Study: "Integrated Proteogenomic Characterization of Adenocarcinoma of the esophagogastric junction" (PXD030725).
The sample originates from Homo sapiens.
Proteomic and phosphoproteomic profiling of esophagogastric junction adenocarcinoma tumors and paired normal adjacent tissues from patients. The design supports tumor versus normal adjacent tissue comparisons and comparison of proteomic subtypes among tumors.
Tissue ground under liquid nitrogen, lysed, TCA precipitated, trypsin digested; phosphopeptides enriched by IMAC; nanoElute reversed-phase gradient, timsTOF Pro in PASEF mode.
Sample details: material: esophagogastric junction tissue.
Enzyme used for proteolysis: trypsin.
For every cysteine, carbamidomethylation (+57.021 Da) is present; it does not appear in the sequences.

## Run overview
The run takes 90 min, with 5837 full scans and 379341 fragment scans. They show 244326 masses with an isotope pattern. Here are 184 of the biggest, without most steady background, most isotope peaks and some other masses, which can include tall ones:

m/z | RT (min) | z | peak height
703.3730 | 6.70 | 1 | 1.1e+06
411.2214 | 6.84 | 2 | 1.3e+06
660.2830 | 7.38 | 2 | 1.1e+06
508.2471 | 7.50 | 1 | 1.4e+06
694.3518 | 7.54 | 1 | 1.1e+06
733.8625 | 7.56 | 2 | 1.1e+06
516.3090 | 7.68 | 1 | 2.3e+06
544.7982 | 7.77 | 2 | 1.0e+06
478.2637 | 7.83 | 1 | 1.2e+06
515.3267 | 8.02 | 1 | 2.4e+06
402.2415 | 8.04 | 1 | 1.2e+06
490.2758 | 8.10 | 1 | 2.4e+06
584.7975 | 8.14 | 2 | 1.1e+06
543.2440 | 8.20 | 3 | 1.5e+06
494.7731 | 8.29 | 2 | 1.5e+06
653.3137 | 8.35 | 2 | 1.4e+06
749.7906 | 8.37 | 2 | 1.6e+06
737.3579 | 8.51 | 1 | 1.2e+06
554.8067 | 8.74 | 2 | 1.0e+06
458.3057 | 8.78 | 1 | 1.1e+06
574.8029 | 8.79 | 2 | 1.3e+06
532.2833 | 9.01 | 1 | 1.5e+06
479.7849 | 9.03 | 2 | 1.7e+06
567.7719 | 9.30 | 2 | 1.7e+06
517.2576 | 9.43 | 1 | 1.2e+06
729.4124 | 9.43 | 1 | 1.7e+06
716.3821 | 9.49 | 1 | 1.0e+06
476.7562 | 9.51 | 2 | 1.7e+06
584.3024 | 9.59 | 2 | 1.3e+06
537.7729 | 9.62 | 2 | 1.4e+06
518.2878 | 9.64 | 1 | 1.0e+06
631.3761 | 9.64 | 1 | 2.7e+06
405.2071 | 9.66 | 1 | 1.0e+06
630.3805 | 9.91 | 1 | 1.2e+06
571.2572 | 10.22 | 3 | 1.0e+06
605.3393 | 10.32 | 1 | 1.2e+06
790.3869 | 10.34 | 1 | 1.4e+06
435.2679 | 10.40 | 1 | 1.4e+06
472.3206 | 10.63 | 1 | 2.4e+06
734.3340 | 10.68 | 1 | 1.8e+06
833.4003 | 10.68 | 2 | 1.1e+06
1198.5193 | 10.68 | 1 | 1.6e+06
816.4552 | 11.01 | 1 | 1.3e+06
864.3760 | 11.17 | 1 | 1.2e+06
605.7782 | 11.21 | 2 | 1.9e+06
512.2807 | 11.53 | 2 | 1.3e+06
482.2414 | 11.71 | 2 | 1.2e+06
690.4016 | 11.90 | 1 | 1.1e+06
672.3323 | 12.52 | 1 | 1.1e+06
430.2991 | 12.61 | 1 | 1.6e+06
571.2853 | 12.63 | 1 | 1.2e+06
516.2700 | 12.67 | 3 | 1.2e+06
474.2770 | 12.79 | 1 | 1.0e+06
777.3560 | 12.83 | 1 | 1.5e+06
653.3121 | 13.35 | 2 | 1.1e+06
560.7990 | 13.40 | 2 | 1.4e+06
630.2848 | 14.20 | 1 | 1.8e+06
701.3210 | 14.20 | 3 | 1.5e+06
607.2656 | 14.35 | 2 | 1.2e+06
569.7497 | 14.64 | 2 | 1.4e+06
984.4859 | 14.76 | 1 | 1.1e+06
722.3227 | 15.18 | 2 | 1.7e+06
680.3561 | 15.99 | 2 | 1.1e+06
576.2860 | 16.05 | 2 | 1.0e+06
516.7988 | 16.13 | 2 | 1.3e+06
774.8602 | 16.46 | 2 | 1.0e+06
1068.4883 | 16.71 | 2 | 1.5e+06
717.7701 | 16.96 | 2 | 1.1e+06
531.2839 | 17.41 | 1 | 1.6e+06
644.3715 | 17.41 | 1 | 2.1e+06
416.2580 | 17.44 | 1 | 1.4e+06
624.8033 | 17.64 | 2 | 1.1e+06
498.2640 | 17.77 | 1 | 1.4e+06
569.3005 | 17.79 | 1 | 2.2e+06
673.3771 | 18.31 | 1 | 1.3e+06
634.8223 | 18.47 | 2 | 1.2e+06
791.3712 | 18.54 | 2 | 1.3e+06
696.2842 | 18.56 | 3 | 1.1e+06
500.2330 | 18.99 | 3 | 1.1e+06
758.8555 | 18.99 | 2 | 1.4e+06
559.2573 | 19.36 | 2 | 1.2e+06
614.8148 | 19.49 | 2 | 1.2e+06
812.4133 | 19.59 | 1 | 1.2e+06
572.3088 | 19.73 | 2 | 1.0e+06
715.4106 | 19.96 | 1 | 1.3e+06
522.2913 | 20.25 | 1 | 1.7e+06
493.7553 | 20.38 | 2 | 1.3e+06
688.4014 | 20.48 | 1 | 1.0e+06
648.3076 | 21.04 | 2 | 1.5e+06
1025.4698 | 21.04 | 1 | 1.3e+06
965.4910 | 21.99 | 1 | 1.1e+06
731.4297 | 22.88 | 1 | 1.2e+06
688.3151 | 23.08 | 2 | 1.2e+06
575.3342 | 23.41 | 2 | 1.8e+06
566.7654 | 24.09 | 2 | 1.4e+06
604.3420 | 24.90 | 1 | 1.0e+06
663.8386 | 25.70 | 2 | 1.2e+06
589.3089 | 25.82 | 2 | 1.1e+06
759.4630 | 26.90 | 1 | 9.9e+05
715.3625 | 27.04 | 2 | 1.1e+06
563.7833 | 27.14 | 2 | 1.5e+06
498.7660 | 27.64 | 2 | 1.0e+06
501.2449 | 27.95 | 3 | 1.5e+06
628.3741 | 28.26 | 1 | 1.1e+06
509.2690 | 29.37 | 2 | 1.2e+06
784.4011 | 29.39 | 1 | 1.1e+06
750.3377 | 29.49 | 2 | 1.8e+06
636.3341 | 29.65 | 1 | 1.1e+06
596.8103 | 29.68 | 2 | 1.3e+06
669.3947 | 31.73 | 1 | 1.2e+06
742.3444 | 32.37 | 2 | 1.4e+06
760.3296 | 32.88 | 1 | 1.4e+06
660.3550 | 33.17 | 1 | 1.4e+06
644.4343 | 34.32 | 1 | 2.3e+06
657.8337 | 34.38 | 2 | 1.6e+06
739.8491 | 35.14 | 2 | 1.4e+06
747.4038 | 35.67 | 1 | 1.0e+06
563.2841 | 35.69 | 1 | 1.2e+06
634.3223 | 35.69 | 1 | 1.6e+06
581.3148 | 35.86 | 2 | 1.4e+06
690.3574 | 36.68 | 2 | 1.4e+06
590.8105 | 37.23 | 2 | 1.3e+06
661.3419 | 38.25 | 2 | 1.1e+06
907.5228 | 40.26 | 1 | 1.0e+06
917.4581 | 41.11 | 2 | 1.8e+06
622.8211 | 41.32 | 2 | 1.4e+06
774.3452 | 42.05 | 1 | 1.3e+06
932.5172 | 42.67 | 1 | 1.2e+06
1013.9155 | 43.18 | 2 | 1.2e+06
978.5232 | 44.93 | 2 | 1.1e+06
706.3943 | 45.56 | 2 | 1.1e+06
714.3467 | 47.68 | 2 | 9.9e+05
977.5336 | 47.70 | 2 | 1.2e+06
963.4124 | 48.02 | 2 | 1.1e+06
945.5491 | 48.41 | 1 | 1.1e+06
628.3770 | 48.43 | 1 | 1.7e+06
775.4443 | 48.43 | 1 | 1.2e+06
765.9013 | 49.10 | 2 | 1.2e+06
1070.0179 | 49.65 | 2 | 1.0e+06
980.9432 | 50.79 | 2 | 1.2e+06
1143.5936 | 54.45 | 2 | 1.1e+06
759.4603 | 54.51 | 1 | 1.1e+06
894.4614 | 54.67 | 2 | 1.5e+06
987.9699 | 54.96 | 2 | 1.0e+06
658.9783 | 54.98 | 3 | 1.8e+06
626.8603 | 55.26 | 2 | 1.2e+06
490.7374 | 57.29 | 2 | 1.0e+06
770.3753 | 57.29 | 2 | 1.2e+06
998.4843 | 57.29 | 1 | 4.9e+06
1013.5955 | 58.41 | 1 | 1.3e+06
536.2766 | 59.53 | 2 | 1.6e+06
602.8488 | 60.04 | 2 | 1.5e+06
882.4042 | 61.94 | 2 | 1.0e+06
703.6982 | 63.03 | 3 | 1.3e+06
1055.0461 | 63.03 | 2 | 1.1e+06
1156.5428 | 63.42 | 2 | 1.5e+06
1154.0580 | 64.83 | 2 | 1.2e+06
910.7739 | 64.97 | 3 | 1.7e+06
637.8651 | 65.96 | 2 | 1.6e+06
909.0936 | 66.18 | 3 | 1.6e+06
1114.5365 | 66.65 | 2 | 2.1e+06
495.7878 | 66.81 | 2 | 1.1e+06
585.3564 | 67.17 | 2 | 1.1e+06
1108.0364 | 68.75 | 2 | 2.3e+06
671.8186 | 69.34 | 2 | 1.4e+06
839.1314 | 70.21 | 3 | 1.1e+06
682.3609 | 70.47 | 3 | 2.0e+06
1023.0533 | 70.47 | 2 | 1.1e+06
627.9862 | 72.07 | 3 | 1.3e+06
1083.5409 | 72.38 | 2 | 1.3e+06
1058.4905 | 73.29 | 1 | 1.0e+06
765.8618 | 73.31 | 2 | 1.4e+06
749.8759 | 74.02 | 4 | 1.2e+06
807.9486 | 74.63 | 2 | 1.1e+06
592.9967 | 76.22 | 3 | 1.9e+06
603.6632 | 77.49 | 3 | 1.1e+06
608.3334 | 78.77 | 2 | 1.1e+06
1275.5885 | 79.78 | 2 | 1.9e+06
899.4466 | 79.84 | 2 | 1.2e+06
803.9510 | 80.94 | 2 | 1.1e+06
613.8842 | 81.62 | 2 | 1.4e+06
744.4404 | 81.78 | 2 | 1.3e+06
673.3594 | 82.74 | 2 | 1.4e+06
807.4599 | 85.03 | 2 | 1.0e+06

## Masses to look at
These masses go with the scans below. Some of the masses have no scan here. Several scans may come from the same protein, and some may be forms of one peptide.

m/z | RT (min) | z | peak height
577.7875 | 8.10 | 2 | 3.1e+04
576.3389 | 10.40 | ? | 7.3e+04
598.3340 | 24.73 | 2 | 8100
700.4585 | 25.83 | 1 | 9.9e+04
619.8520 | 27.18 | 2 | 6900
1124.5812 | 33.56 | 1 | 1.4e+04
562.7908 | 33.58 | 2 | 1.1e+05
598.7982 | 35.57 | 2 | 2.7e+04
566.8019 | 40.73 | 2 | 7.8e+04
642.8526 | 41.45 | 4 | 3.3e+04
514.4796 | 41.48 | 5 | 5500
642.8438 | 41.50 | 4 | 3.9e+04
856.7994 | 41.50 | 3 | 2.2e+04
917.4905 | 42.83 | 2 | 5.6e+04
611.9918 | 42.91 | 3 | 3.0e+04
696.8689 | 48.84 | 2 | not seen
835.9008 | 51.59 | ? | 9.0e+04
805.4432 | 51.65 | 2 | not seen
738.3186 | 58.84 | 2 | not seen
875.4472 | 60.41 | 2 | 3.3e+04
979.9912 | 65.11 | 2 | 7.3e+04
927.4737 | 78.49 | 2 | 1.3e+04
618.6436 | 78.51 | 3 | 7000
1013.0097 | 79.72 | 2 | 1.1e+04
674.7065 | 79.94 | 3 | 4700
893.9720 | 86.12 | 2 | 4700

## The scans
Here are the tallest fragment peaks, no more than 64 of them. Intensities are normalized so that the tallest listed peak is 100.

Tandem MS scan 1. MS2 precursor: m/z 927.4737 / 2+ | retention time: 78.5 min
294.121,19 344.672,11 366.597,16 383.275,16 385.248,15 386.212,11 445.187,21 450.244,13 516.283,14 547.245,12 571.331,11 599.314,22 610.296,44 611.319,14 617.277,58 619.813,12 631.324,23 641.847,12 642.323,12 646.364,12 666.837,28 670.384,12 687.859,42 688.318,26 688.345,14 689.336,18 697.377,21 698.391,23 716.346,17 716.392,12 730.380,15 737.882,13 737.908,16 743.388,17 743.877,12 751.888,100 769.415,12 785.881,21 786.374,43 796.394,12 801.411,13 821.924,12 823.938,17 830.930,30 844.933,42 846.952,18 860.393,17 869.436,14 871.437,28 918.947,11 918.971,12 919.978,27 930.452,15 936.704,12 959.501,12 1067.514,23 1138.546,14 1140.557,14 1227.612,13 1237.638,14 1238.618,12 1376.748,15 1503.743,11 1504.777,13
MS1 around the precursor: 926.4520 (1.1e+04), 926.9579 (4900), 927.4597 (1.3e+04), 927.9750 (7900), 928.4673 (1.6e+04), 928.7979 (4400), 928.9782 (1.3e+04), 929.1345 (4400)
What each peak is: 617.277 = y4; 688.318 = y5; 801.411 = y6; 930.452 = y7; 1067.514 = y8; 1138.546 = y9; 785.881 = y13 2+; 385.248 = b4; 516.283 = b5; 716.392 = b7; 1237.638 = b12; 687.859 = b13 2+; 751.888 = b14 2+; 844.933 = b15 2+; 610.296 = y10-H2O 2+; 599.314 = b6-H2O; 698.391 = b7-H2O; 769.415 = b8-H2O; 743.388 = b14-NH3 2+; 918.947 = prec-NH3 2+; 450.244 = int. LAHQ
ID: LGITMTVAHELAHQWF
Match probability: 0.99
Not ruled out: none
From: Endoplasmic reticulum aminopeptidase 1 (ERAP1, Q9NZ08)

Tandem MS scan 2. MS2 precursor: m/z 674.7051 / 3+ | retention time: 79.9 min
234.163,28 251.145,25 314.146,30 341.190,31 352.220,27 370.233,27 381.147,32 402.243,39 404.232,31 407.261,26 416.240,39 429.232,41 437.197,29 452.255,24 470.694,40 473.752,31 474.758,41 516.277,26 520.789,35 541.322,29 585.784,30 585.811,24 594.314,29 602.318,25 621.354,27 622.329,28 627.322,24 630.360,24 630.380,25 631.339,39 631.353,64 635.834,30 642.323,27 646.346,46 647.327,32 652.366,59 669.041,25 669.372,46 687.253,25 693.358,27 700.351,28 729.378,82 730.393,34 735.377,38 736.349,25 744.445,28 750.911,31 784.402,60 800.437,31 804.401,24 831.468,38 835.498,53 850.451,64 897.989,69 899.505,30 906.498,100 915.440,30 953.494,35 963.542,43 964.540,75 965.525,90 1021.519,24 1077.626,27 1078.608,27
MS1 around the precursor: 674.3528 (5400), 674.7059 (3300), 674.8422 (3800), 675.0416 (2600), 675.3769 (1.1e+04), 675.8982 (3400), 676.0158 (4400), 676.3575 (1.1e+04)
What each peak is: 407.261 = y3; 621.354 = y5; 835.498 = y7; 964.540 = y8; 1077.626 = y9; 729.378 = y12 2+; 906.498 = y15 2+; 831.468 = b7; 416.240 = b7 2+; 594.314 = b10 2+; 750.911 = b13 2+; 784.402 = y13-H2O 2+; 897.989 = y15-NH3 2+; 520.789 = b9-H2O 2+; 585.811 = b10-NH3 2+; 635.834 = b11-H2O 2+; 669.041 = prec-NH3 3+; 381.147 = int. HEN; 429.232 = int. TIVD; 669.372 = prec-NH3 3+ iso1
ID: PLILQHENLETIVDFIK
Match probability: 0.99
Not ruled out: none
From: TBC1 domain family member 1 (TBC1D1, Q86TI0)

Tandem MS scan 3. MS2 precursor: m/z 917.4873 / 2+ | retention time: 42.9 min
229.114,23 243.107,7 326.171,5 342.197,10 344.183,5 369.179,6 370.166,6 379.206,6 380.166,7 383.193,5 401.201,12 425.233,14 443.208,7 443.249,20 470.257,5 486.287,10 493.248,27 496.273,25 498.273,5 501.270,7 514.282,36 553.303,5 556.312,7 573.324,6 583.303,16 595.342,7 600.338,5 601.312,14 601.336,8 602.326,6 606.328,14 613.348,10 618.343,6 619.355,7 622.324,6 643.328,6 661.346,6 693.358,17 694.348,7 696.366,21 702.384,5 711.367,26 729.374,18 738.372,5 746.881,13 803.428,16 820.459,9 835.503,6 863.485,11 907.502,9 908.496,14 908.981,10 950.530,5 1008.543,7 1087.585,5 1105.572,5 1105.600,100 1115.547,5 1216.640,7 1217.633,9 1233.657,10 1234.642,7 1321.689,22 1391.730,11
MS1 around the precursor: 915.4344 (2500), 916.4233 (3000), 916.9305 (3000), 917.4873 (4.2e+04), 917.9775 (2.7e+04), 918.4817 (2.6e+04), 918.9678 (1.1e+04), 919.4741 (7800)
What each peak is: 243.107 = y2; 380.166 = y3; 493.248 = y4; 606.328 = y5; 820.459 = y7; 907.502 = y8; 1008.543 = y9; 1105.600 = y10; 553.303 = y10 2+; 1233.657 = y11; 1391.730 = y13; 696.366 = y13 2+; 746.881 = y14 2+; 803.428 = y15 2+; 229.114 = b2; 342.197 = b3; 443.249 = b4; 514.282 = b5; 601.312 = b6; 729.374 = b7; 1115.547 = b11; 1087.585 = y10-H2O; 1216.640 = y11-NH3; 738.372 = y14-NH3 2+; 425.233 = b4-H2O; 496.273 = b5-H2O; 583.303 = b6-H2O; 711.367 = b7-H2O; 486.287 = a5; 573.324 = a6; 908.496 = prec-H2O 2+; 908.981 = prec-NH3 2+; 613.348 = int. PTSTII; 1217.633 = y11-NH3 iso1
ID: VEITASQPTSTIILHSH
Match probability: 0.99
Not ruled out: none
From: Endoplasmic reticulum aminopeptidase 1 (ERAP1, Q9NZ08)

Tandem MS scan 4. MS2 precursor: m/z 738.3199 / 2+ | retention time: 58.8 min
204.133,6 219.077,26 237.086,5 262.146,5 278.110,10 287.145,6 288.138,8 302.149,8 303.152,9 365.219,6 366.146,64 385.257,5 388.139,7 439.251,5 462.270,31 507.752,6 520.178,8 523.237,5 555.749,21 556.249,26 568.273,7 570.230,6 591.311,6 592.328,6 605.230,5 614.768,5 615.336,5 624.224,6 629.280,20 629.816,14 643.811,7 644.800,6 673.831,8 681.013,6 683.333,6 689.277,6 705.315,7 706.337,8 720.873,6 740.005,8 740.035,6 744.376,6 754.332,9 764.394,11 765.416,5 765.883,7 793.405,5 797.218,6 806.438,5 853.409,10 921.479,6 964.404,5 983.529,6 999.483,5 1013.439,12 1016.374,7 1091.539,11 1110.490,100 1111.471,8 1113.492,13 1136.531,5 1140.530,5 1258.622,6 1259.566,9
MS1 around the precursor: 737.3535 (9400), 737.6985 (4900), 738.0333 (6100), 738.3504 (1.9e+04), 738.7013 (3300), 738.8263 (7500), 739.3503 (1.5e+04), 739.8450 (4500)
What each peak is: 365.219 = y3; 462.270 = y4; 591.311 = y5; 706.337 = y6; 853.409 = y7; 1013.439 = y8; 1110.490 = y9; 555.749 = y9 2+; 629.280 = y10 2+; 219.077 = b2; 366.146 = b3; 302.149 = b3-CH4SO; 556.249 = y9 2+ iso1
ID: M[Oxidation]AFPCFDEPAFK
Match probability: 0.99
Not ruled out: none
From: Endoplasmic reticulum aminopeptidase 1 (ERAP1, Q9NZ08)

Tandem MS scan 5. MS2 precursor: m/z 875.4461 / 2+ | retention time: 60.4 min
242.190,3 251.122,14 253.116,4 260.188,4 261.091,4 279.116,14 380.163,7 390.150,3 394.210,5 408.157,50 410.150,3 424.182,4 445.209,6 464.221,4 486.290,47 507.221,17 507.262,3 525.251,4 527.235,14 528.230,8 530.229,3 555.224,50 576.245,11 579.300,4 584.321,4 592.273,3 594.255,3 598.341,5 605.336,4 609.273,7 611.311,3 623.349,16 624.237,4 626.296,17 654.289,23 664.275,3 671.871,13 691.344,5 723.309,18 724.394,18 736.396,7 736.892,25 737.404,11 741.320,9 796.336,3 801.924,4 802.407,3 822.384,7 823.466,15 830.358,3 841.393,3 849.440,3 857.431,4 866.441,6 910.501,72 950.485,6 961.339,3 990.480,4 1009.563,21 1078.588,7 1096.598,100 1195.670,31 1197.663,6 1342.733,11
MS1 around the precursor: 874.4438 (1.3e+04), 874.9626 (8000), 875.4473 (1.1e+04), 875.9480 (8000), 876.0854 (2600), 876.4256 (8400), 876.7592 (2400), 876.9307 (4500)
What each peak is: 486.290 = y4; 623.349 = y5; 724.394 = y6; 823.466 = y7; 910.501 = y8; 1009.563 = y9; 1096.598 = y10; 1195.670 = y11; 598.341 = y11 2+; 1342.733 = y12; 671.871 = y12 2+; 736.396 = y13 2+; 801.924 = y14 2+; 279.116 = b2; 408.157 = b3; 555.224 = b4; 654.289 = b5; 741.320 = b6; 802.407 = b14 2+; 605.336 = y5-H2O; 1078.588 = y10-H2O; 390.150 = b3-H2O; 723.309 = b6-H2O; 822.384 = b7-H2O; 251.122 = a2; 380.163 = a3; 527.235 = a4; 626.296 = a5; 866.441 = prec-H2O 2+; 261.091 = int. ME
ID: FMEFVSVSVTHPELK
Match probability: 0.99
Not ruled out: none
From: Endoplasmic reticulum aminopeptidase 1 (ERAP1, Q9NZ08)

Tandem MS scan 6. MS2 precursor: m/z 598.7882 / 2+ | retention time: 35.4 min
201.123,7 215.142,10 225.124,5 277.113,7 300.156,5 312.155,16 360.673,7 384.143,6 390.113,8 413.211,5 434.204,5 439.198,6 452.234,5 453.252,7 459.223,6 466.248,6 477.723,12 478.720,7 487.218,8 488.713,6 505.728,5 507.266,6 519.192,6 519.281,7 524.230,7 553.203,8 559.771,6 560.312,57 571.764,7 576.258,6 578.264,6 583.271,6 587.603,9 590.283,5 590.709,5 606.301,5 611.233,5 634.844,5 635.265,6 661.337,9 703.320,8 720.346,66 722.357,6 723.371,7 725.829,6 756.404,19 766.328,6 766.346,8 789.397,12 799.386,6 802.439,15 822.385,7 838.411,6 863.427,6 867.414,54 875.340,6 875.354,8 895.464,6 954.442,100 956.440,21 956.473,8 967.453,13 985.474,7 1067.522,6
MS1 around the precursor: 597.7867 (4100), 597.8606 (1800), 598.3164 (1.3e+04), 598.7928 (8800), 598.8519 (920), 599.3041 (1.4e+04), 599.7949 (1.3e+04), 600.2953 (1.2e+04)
What each peak is: 560.312 = y5; 720.346 = y6; 360.673 = y6 2+; 867.414 = y7; 434.204 = y7 2+; 954.442 = y8; 477.723 = y8 2+; 1067.522 = y9; 703.320 = y6-NH3; 225.124 = b2-H2O; 312.155 = b3-H2O; 459.223 = b4-H2O; 215.142 = a2; 201.123 = int. IS
ID: EISFCSQGIR
Match probability: 0.99
Not ruled out: none
From: TBC1 domain family member 1 (TBC1D1, Q86TI0)

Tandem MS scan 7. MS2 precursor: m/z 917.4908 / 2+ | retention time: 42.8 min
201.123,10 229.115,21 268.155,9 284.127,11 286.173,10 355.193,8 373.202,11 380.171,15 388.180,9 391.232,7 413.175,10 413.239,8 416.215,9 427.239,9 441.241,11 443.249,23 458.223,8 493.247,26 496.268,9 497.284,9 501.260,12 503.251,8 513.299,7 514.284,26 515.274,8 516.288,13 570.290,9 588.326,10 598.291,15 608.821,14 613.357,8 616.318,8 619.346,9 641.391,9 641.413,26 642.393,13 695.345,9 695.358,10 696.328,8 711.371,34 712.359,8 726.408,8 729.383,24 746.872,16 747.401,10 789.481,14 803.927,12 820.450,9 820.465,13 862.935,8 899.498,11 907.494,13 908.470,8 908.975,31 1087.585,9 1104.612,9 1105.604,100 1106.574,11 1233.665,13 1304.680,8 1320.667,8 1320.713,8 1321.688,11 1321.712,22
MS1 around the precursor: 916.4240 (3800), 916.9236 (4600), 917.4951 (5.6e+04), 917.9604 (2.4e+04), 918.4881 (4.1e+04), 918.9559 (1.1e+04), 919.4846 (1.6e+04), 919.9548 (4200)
The same precursor as scan 3 and at about the same time. The peaks in common include that scan's b5, b7, y3, y4, y7, y8, y10 and y11.
What each peak is: 380.171 = y3; 493.247 = y4; 820.465 = y7; 907.494 = y8; 1105.604 = y10; 1233.665 = y11; 1320.713 = y12; 229.115 = b2; 443.249 = b4; 514.284 = b5; 729.383 = b7; 588.326 = y5-H2O; 1087.585 = y10-H2O; 608.821 = y11-NH3 2+; 496.268 = b5-H2O; 711.371 = b7-H2O; 712.359 = b7-NH3; 201.123 = a2; 908.470 = prec-H2O 2+; 908.975 = prec-NH3 2+; 388.180 = int. TASQ; 613.357 = int. PTSTII
ID: VEITASQPTSTIILHSH
Match probability: 0.99
Not ruled out: none
From: Endoplasmic reticulum aminopeptidase 1 (ERAP1, Q9NZ08)

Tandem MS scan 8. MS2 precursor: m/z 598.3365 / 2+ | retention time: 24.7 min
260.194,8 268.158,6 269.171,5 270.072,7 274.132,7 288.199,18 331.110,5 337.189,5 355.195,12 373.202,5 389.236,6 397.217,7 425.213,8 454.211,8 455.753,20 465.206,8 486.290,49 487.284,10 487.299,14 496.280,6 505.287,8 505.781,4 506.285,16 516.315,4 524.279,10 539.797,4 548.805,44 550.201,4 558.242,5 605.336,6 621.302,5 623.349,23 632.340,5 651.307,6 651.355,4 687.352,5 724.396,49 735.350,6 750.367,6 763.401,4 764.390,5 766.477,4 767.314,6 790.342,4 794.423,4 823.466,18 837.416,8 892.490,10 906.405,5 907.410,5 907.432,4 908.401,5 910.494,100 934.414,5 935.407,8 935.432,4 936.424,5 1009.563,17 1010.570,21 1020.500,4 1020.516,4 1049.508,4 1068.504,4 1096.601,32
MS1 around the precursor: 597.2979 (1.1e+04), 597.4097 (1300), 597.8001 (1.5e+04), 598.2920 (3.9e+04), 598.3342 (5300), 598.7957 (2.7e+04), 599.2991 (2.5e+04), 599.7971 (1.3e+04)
Compared with scan 5, the neutral mass is about 554.22 Da lighter. Recurring here: scan 5's y4, y5, y6, y7, y8, y9 and y10.
What each peak is: 260.194 = y2; 389.236 = y3; 486.290 = y4; 623.349 = y5; 724.396 = y6; 823.466 = y7; 910.494 = y8; 455.753 = y8 2+; 1009.563 = y9; 505.287 = y9 2+; 1096.601 = y10; 548.805 = y10 2+; 373.202 = b4; 605.336 = y5-H2O; 892.490 = y8-H2O; 496.280 = y9-H2O 2+; 539.797 = y10-H2O 2+; 355.195 = b4-H2O; 425.213 = int. SVTH; 465.206 = int. THPE; 1010.570 = y9 iso1
ID: VSVSVTHPELK
Match probability: 0.99
Not ruled out: none
From: Endoplasmic reticulum aminopeptidase 1 (ERAP1, Q9NZ08)

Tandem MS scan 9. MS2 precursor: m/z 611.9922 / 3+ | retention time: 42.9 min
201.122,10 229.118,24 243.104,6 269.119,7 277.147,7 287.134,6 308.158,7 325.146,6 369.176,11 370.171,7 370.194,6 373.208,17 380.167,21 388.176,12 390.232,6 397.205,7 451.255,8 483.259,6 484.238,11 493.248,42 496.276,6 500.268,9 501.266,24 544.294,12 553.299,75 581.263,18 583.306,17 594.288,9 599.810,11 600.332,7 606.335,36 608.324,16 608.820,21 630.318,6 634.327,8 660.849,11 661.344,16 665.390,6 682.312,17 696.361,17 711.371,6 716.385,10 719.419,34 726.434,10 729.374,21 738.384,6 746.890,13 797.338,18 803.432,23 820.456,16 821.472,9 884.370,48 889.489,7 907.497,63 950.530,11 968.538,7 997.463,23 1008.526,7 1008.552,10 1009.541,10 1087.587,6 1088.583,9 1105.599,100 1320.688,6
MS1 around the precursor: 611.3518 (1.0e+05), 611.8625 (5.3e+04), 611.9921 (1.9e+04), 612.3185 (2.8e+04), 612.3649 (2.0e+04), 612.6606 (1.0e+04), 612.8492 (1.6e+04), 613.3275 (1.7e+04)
The same neutral mass as scan 3, in a different charge state and at about the same time. Recurring here: scan 3's y5, y8, y9, y10, y10 2+, y13 2+, y14 2+ and y15 2+.
What each peak is: 380.167 = y3; 493.248 = y4; 606.335 = y5; 719.419 = y6; 907.497 = y8; 1008.552 = y9; 1105.599 = y10; 553.299 = y10 2+; 1320.688 = y12; 660.849 = y12 2+; 696.361 = y13 2+; 746.890 = y14 2+; 803.432 = y15 2+; 229.118 = b2; 729.374 = b7; 889.489 = y8-H2O; 1087.587 = y10-H2O; 544.294 = y10-H2O 2+; 608.324 = y11-H2O 2+; 608.820 = y11-NH3 2+; 738.384 = y14-NH3 2+; 496.276 = b5-H2O; 583.306 = b6-H2O; 711.371 = b7-H2O; 201.122 = a2; 287.134 = int. ASQ; 373.208 = int. ITAS; 500.268 = int. PTSTI; 661.344 = y12 2+ iso1
ID: VEITASQPTSTIILHSH
Match probability: 0.99
Not ruled out: none
From: Endoplasmic reticulum aminopeptidase 1 (ERAP1, Q9NZ08)

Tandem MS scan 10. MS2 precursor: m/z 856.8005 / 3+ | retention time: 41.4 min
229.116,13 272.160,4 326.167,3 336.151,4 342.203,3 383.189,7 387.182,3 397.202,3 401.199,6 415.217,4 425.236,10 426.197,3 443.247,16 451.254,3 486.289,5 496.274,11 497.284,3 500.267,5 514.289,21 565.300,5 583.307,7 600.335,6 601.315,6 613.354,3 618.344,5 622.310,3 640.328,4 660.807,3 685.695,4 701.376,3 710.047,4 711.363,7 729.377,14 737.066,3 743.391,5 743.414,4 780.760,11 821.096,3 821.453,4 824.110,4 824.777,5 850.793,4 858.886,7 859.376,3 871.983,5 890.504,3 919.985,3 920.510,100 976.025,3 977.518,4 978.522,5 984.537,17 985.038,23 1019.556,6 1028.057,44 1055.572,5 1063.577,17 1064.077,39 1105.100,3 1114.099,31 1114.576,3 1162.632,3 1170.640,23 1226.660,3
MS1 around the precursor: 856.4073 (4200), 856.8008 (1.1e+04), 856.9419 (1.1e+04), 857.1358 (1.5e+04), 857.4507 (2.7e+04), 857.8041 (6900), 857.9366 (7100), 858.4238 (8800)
Compared with scan 7, the neutral mass is about 734.41 Da heavier. Shared peaks include scan 7's b2, b4, b5 and b7. Moved by the same mass: that scan's y3 to 1114.576 (y9 here).
What each peak is: 890.504 = y7; 977.518 = y8; 1114.576 = y9; 821.453 = y14 2+; 871.983 = y15 2+; 920.510 = y16 2+; 984.537 = y17 2+; 1028.057 = y18 2+; 1063.577 = y19 2+; 1114.099 = y20 2+; 1170.640 = y21 2+; 780.760 = y21 3+; 229.116 = b2; 342.203 = b3; 443.247 = b4; 514.289 = b5; 601.315 = b6; 729.377 = b7; 976.025 = y17-NH3 2+; 1019.556 = y18-NH3 2+; 1105.100 = y20-H2O 2+; 1226.660 = y22-NH3 2+; 425.236 = b4-H2O; 496.274 = b5-H2O; 583.307 = b6-H2O; 711.363 = b7-H2O; 486.289 = a5; 701.376 = a7; 850.793 = prec-H2O 3+; 415.217 = int. EITA; 500.267 = int. PTSTI; 613.354 = int. PTSTII; 978.522 = y8 iso1; 985.038 = y17 2+ iso1; 1064.077 = y19 2+ iso1
ID: VEITASQPTSTIILHSHHLQISR
Match probability: 0.99
Not ruled out: none
From: Endoplasmic reticulum aminopeptidase 1 (ERAP1, Q9NZ08)

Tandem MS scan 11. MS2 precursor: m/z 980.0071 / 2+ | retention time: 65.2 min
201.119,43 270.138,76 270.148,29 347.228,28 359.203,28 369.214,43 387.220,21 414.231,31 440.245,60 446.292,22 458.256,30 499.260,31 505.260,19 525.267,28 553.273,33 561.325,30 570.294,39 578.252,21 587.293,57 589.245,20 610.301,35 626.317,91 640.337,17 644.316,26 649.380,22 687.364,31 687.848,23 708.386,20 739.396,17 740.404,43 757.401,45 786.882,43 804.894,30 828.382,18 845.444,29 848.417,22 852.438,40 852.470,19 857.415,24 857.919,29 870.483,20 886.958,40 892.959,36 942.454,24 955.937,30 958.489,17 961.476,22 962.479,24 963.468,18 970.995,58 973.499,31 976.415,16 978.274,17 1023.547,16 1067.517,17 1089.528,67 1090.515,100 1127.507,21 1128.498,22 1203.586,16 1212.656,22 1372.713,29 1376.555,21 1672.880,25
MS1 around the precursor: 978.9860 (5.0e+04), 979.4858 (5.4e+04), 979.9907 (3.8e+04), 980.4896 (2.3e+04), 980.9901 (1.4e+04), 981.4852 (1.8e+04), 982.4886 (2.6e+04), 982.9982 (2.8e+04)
What each peak is: 347.228 = y3; 446.292 = y4; 561.325 = y5; 708.386 = y6; 845.444 = y7; 1089.528 = y9; 1372.713 = y12; 786.882 = y14 2+; 886.958 = y16 2+; 387.220 = b4; 458.256 = b5; 587.293 = b6; 644.316 = b7; 757.401 = b8; 870.483 = b9; 626.317 = b12 2+; 857.415 = b16 2+; 942.454 = y8-H2O; 270.148 = b3-H2O; 369.214 = b4-H2O; 440.245 = b5-H2O; 739.396 = b8-H2O; 852.470 = b9-H2O; 848.417 = b16-H2O 2+; 970.995 = prec-H2O 2+; 857.919 = b16 2+ iso1
ID: SVTVAEGLIEDHFDVTVK
Match probability: 0.99
Not ruled out: none
From: Endoplasmic reticulum aminopeptidase 1 (ERAP1, Q9NZ08)

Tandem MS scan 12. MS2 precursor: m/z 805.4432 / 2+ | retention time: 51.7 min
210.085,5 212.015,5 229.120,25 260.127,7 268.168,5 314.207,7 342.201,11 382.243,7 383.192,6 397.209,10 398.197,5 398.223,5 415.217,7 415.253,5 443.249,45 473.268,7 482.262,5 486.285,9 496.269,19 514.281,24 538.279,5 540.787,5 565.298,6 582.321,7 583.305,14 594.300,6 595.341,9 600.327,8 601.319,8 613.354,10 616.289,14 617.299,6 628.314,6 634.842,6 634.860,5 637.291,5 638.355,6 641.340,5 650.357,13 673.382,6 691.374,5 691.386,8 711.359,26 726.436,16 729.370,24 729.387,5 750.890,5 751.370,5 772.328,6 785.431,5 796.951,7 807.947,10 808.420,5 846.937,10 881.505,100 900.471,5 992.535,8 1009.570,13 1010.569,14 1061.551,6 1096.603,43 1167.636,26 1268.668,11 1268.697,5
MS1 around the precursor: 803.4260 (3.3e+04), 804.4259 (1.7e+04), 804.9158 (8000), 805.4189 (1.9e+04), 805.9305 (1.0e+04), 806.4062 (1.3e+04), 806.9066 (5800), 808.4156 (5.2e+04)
Against scan 9, this peptide measures about 224.08 Da lighter. Shared peaks include scan 9's b2 and b7. Shifted by that mass, divided by the ion's charge: that scan's y5 to 382.243 (y3 here), y10 to 881.505 (y8 here), y12 to 1096.603 (y10 here), y14 2+ to 634.842 (y12 2+ here), y15 2+ to 691.386 (y13 2+ here).
What each peak is: 382.243 = y3; 881.505 = y8; 1009.570 = y9; 1096.603 = y10; 1167.636 = y11; 1268.697 = y12; 634.842 = y12 2+; 691.386 = y13 2+; 229.120 = b2; 342.201 = b3; 443.249 = b4; 514.281 = b5; 601.319 = b6; 729.370 = b7; 992.535 = y9-NH3; 496.269 = b5-H2O; 583.305 = b6-H2O; 711.359 = b7-H2O; 808.420 = b8-H2O; 314.207 = a3; 415.253 = a4; 415.217 = int. EITA; 613.354 = int. PTSTII; 1010.569 = y9 iso1
ID: VEITASQPTSTIILH
Match probability: 0.99
Not ruled out: none
From: Endoplasmic reticulum aminopeptidase 1 (ERAP1, Q9NZ08)

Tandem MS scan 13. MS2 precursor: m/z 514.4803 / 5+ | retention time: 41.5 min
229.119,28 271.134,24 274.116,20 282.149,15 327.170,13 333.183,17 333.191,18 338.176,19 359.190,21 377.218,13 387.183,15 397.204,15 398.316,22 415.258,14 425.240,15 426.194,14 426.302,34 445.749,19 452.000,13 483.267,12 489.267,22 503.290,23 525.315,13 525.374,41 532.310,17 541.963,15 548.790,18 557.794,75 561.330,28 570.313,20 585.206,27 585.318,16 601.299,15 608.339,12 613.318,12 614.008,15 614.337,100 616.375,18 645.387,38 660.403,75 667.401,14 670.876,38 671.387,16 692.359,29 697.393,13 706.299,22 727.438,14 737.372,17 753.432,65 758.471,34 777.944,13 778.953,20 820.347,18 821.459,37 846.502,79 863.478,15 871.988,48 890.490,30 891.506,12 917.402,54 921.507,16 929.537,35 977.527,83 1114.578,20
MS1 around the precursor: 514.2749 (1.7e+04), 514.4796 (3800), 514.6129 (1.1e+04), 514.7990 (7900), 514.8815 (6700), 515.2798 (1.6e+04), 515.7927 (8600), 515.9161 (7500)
The same neutral mass as scan 10, at another charge and at about the same time. The peaks in common include scan 10's b2, y7, y8, y9, y14 2+ and y15 2+.
What each peak is: 503.290 = y4; 616.375 = y5; 753.432 = y6; 377.218 = y6 2+; 890.490 = y7; 445.749 = y7 2+; 977.527 = y8; 489.267 = y8 2+; 1114.578 = y9; 557.794 = y9 2+; 614.337 = y10 2+; 670.876 = y11 2+; 777.944 = y13 2+; 821.459 = y14 2+; 871.988 = y15 2+; 614.008 = y16 3+; 229.119 = b2; 548.790 = y9-H2O 2+; 863.478 = y15-NH3 2+; 425.240 = b4-H2O; 387.183 = int. PTST
ID: VEITASQPTSTIILHSHHLQISR
Match probability: 0.99
Not ruled out: none
From: Endoplasmic reticulum aminopeptidase 1 (ERAP1, Q9NZ08)
Likely co-fragmented peptide: VGNILQLGSK, 2+, precursor 514.81. Ions: 532.310 = y5; 645.387 = y6; 758.471 = y7; 929.537 = y9

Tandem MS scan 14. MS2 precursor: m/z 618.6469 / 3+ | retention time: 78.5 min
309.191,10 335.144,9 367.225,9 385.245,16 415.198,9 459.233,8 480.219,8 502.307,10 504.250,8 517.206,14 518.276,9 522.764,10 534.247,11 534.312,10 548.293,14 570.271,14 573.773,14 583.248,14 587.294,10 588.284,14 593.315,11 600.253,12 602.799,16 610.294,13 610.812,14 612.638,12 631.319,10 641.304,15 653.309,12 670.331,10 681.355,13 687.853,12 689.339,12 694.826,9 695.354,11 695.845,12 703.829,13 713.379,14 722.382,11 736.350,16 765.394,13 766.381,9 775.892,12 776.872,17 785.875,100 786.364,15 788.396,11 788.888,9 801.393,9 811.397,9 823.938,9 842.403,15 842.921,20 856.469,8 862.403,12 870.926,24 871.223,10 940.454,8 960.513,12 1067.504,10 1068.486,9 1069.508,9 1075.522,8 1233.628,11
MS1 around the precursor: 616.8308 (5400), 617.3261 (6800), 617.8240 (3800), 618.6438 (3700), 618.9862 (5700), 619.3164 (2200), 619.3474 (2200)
Same neutral mass as scan 1, in a different charge state and at about the same time. Recurring here: scan 1's b4, b13 2+, y6, y8 and y13 2+.
What each peak is: 480.219 = y3; 801.393 = y6; 1067.504 = y8; 534.247 = y8 2+; 785.875 = y13 2+; 842.403 = y14 2+; 870.926 = y15 2+; 385.245 = b4; 687.853 = b13 2+; 600.253 = y4-NH3; 610.294 = y10-H2O 2+; 776.872 = y13-H2O 2+; 862.403 = y15-NH3 2+; 367.225 = b4-H2O; 518.276 = b10-H2O 2+; 612.638 = prec-H2O 3+
ID: LGITMTVAHELAHQWF
Match probability: 0.85
Not ruled out: none
From: Endoplasmic reticulum aminopeptidase 1 (ERAP1, Q9NZ08)

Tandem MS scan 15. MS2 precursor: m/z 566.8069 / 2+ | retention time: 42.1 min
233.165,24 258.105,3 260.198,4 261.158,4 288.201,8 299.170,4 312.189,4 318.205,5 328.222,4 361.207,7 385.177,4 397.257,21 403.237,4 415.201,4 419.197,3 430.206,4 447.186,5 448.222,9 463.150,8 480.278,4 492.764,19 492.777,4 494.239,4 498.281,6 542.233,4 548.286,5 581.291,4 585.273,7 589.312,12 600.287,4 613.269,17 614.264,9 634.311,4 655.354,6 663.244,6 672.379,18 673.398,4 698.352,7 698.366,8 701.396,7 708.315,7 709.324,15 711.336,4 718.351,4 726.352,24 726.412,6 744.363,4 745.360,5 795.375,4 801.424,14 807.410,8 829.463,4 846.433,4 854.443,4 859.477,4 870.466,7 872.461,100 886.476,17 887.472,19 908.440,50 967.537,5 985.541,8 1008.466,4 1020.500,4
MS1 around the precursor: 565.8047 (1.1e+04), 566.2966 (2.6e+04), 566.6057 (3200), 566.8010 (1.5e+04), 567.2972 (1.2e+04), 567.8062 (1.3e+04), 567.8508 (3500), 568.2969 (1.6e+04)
What each peak is: 260.198 = y2; 397.257 = y3; 672.379 = y5; 801.424 = y6; 872.461 = y7; 985.541 = y8; 261.158 = b2; 655.354 = y5-NH3; 854.443 = y7-H2O; 967.537 = y8-H2O; 718.351 = b6-H2O; 233.165 = a2; 542.233 = int. EQFH
ID: FLAEQFHLK
Match probability: 0.99
Not ruled out: none
From: TBC1 domain family member 1 (TBC1D1, Q86TI0)

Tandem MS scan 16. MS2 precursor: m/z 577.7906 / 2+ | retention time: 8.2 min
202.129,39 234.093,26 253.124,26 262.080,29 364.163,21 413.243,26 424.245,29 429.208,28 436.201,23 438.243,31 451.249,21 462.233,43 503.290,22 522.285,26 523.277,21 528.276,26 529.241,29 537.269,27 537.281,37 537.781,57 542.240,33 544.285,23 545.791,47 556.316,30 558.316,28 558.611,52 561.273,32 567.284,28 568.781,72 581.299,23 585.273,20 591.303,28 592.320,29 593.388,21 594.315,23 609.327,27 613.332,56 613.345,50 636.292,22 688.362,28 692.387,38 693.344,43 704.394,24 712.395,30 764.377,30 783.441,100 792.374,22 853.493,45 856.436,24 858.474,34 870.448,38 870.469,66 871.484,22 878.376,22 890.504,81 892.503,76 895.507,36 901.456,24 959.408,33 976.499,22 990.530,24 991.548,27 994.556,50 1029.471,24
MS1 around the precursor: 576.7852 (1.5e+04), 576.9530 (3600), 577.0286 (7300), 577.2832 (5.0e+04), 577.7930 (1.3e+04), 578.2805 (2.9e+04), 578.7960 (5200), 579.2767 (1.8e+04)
What each peak is: 556.316 = y5; 613.345 = y6; 783.441 = y8; 870.469 = y9; 542.240 = b5; 364.163 = b7 2+; 990.530 = y10-NH3; 545.791 = prec-CH4SO 2+; 568.781 = prec-H2O 2+
ID: M[Oxidation]HSAVGQGVPR
Match probability: 0.99
Not ruled out: none
From: TBC1 domain family member 1 (TBC1D1, Q86TI0)

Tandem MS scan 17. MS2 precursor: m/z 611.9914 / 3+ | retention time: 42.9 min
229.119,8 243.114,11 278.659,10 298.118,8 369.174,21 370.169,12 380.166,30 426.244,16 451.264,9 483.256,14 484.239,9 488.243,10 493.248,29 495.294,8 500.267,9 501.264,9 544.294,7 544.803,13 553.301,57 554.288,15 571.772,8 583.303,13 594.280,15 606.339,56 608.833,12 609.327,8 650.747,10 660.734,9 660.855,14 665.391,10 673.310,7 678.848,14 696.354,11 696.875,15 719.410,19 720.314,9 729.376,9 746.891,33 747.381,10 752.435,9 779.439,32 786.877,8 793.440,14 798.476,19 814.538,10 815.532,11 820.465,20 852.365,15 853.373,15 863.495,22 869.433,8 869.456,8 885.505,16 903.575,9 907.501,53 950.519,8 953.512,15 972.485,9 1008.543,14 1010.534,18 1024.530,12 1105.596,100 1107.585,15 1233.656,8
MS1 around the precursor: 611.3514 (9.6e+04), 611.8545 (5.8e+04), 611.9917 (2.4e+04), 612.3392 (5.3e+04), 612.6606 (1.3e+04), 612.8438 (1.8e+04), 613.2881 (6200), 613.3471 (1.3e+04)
The same precursor as scan 9 and at about the same time. Recurring here: scan 9's y6, y8, y9, y10, y10 2+, y12 2+, y13 2+ and y14 2+.
What each peak is: 380.166 = y3; 493.248 = y4; 606.339 = y5; 719.410 = y6; 820.465 = y7; 907.501 = y8; 1008.543 = y9; 1105.596 = y10; 553.301 = y10 2+; 1233.656 = y11; 660.855 = y12 2+; 696.354 = y13 2+; 746.891 = y14 2+; 229.119 = b2; 729.376 = b7; 544.294 = y10-H2O 2+; 583.303 = b6-H2O; 451.264 = int. ILHS; 500.267 = int. PTSTI
ID: VEITASQPTSTIILHSH
Match probability: 0.99
Not ruled out: none
From: Endoplasmic reticulum aminopeptidase 1 (ERAP1, Q9NZ08)

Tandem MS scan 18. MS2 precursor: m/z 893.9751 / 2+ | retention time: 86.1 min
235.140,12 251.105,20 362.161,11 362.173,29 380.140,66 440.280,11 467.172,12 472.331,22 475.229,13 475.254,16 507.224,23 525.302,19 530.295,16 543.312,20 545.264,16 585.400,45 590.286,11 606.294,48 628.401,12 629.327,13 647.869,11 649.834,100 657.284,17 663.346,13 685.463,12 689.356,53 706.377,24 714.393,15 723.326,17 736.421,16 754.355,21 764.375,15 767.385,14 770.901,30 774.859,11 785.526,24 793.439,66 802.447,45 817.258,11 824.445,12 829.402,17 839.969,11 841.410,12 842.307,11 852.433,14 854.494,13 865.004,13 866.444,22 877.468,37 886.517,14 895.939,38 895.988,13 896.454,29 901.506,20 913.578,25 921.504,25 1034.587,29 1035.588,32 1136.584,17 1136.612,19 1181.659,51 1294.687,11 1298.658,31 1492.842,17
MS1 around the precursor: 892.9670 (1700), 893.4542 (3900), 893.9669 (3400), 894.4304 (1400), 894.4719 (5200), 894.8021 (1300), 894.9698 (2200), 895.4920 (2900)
What each peak is: 736.421 = y6; 793.439 = y7; 921.504 = y8; 1034.587 = y9; 1181.659 = y10; 647.869 = y11 2+; 770.901 = y13 2+; 362.173 = b3; 606.294 = b5; 866.444 = b7; 507.224 = int. FDMI; 1035.588 = y9 iso1
ID: VFDMIFLQGTEVIFK
Match probability: 0.99
Not ruled out: none
From: TBC1 domain family member 1 (TBC1D1, Q86TI0)

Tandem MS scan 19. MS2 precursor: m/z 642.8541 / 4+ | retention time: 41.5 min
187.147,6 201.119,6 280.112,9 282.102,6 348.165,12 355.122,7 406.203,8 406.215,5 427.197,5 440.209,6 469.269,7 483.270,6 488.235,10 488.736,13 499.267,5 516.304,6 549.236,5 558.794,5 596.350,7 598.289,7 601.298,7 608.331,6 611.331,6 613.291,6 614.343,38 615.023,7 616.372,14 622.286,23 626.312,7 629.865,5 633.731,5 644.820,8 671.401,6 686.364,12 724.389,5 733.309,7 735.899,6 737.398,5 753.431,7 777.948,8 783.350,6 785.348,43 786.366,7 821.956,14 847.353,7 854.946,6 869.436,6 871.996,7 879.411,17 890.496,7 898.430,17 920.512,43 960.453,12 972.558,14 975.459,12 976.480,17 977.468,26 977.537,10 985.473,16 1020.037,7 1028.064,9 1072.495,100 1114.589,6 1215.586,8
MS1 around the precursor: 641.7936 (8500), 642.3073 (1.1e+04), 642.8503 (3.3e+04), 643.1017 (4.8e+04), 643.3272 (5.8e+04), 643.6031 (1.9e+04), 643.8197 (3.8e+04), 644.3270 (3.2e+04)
Same neutral mass as scan 10, in a different charge state and at about the same time. Recurring here: scan 10's y7, y8, y9, y15 2+, y16 2+ and y18 2+.
What each peak is: 616.372 = y5; 753.431 = y6; 890.496 = y7; 977.537 = y8; 1114.589 = y9; 614.343 = y10 2+; 777.948 = y13 2+; 871.996 = y15 2+; 920.512 = y16 2+; 1028.064 = y18 2+
ID: VEITASQPTSTIILHSHHLQISR
Match probability: 0.90
Not ruled out: none
From: Endoplasmic reticulum aminopeptidase 1 (ERAP1, Q9NZ08)
Likely co-fragmented peptide: TLSSLYSEMQK, 2+, precursor 643.82. Ions: 406.215 = y3; 622.286 = y5; 785.348 = y6; 898.430 = y7; 985.473 = y8; 1072.495 = y9

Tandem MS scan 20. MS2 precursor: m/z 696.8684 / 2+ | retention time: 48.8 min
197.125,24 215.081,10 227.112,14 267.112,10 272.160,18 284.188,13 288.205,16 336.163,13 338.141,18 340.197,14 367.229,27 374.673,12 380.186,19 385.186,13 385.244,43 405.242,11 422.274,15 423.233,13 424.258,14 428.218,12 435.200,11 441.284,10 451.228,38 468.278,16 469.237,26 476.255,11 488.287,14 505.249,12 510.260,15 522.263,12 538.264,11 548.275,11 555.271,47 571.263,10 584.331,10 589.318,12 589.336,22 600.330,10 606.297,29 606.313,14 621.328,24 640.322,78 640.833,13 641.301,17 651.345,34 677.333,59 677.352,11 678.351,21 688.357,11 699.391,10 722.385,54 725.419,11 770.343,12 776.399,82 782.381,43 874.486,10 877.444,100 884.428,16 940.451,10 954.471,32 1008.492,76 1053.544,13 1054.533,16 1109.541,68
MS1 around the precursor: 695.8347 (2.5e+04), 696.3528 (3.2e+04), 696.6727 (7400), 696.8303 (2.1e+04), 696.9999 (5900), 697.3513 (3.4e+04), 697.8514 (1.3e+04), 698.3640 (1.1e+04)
Relative to scan 14, this peptide measures about 461.20 Da lighter. The peaks in common include that scan's b4. Moved by the same mass, divided by the ion's charge: that scan's y6 to 340.197 (y3 here), y8 to 606.297 (y5 here), y13 2+ to 555.271 (y10 2+ here), y15 2+ to 640.322 (y12 2+ here).
What each peak is: 227.112 = y2; 340.197 = y3; 469.237 = y4; 606.297 = y5; 677.333 = y6; 776.399 = y7; 877.444 = y8; 1008.492 = y9; 1109.541 = y10; 555.271 = y10 2+; 640.322 = y12 2+; 385.244 = b4; 1053.544 = b10; 451.228 = y4-H2O; 367.229 = b4-H2O; 688.357 = prec-NH3 2+; 272.160 = int. GIT; 338.141 = int. AHE
ID: LGITMTVAHELAH
Match probability: 0.99
Not ruled out: none
From: Endoplasmic reticulum aminopeptidase 1 (ERAP1, Q9NZ08)

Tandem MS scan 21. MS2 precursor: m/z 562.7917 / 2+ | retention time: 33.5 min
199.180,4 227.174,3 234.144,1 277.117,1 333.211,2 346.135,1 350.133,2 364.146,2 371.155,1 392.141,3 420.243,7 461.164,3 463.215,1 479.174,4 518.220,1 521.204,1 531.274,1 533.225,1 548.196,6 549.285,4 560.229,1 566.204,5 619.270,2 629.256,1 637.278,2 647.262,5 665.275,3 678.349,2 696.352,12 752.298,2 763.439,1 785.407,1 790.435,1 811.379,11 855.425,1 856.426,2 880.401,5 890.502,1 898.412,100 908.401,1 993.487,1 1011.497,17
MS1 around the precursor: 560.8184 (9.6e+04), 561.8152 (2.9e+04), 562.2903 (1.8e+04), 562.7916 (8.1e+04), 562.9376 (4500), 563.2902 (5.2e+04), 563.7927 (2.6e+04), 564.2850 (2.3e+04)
What each peak is: 234.144 = y2; 333.211 = y3; 420.243 = y4; 549.285 = y5; 696.352 = y6; 811.379 = y7; 898.412 = y8; 1011.497 = y9; 227.174 = b2; 531.274 = y5-H2O; 880.401 = y8-H2O; 993.487 = y9-H2O; 199.180 = a2; 277.117 = int. FE; 350.133 = int. SDF; 364.146 = int. FES; 392.141 = int. DFE; 463.215 = int. ISDF; 479.174 = int. SDFE
ID: IISDFESVSK
Match probability: 0.99
Not ruled out: none
From: Endoplasmic reticulum aminopeptidase 1 (ERAP1, Q9NZ08)

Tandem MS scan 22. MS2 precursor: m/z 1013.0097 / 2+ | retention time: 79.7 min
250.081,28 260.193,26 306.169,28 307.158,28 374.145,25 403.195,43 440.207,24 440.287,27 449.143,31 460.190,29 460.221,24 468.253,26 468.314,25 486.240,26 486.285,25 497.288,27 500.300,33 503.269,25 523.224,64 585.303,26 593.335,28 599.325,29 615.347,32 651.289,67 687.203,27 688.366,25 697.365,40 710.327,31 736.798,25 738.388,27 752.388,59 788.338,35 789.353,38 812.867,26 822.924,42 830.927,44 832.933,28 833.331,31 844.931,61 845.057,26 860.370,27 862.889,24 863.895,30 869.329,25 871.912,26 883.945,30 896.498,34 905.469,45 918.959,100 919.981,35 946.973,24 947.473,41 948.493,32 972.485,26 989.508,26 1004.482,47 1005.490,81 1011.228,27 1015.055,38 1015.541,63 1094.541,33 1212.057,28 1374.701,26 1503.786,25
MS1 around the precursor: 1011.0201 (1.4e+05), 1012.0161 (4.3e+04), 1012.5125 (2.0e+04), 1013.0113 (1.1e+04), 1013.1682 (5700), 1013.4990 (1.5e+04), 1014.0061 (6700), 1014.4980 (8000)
What each peak is: 523.224 = y4; 651.289 = y5; 788.338 = y6; 972.485 = y8; 1374.701 = b13; 844.931 = b15 2+; 946.973 = b17 2+; 862.889 = y15-NH3 2+; 918.959 = y16-H2O 2+; 947.473 = y17-H2O 2+; 599.325 = b6-H2O; 1004.482 = prec-NH3 2+
ID: LGITMTVAHELAHQWFGN
Match probability: 0.40
Not ruled out: none
From: Endoplasmic reticulum aminopeptidase 1 (ERAP1, Q9NZ08), if the peptide is right

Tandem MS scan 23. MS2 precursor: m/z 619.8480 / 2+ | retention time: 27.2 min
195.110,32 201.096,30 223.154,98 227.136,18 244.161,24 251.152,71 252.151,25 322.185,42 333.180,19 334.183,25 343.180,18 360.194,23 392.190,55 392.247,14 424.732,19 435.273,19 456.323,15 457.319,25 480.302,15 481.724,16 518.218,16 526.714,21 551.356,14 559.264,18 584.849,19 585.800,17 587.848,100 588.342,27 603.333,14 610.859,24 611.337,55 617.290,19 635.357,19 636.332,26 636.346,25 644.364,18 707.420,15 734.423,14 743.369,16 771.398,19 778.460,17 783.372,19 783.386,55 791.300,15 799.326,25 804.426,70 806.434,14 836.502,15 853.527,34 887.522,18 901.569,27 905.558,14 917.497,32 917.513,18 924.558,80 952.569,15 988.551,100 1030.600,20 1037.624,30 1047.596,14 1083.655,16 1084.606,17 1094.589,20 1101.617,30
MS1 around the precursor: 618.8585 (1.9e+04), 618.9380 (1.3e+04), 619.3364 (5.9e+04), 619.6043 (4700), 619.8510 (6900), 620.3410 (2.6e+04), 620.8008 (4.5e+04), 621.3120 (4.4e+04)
What each peak is: 456.323 = y4; 804.426 = y7; 917.513 = y8; 988.551 = y9; 1101.617 = y10; 251.152 = b2; 322.185 = b3; 435.273 = b4; 636.346 = b6; 783.386 = b7; 392.190 = b7 2+; 924.558 = y9-CH4SO; 1084.606 = y10-NH3; 223.154 = a2; 587.848 = prec-CH4SO 2+; 611.337 = prec-NH3 2+
ID: HLAISNM[Oxidation]PLVK
Match probability: 0.99
Not ruled out: none
From: Endoplasmic reticulum aminopeptidase 1 (ERAP1, Q9NZ08)

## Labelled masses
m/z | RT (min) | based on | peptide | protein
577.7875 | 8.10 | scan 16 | M[Oxidation]HSAVGQGVPR | TBC1D1
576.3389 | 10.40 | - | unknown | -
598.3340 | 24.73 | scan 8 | VSVSVTHPELK | ERAP1
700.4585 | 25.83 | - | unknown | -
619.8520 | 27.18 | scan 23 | HLAISNM[Oxidation]PLVK | ERAP1
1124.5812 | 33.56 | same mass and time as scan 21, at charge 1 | IISDFESVSK | ERAP1
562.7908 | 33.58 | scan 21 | IISDFESVSK | ERAP1
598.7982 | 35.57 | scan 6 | EISFCSQGIR | TBC1D1
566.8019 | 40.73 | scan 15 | FLAEQFHLK | TBC1D1
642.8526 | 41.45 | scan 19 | VEITASQPTSTIILHSHHLQISR | ERAP1
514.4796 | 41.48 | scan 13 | VEITASQPTSTIILHSHHLQISR | ERAP1
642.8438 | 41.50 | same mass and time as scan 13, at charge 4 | VEITASQPTSTIILHSHHLQISR | ERAP1
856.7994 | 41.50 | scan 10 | VEITASQPTSTIILHSHHLQISR | ERAP1
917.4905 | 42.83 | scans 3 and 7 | VEITASQPTSTIILHSH | ERAP1
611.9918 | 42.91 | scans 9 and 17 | VEITASQPTSTIILHSH | ERAP1
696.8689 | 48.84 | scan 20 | LGITMTVAHELAH | ERAP1
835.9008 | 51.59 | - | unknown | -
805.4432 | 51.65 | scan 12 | VEITASQPTSTIILH | ERAP1
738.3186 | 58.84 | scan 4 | M[Oxidation]AFPCFDEPAFK | ERAP1
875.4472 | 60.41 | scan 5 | FMEFVSVSVTHPELK | ERAP1
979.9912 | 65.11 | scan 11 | SVTVAEGLIEDHFDVTVK | ERAP1
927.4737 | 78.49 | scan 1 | LGITMTVAHELAHQWF | ERAP1
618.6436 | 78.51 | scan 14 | LGITMTVAHELAHQWF | ERAP1
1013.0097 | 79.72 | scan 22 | LGITMTVAHELAHQWFGN (only a guess) | ERAP1, if the peptide is right
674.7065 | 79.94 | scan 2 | PLILQHENLETIVDFIK | TBC1D1
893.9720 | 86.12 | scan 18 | VFDMIFLQGTEVIFK | TBC1D1

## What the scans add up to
- Scans 1, 3, 4, 5, 7, 8, 9, 10, 11, 12, 13, 14, 17, 19, 20, 21 and 23: 11 peptides of Endoplasmic reticulum aminopeptidase 1 (ERAP1, Q9NZ08). These scans cover residues 82-104, 189-200, 213-241, 250-259, 345-360 and 381-395 of its 941 residues. Scan 22 may belong here too.
- Scans 2, 6, 15, 16 and 18: 5 peptides of TBC1 domain family member 1 (TBC1D1, Q86TI0). These scans cover residues 318-327, 793-803, 812-820, 986-1000 and 1011-1027 of its 1168 residues.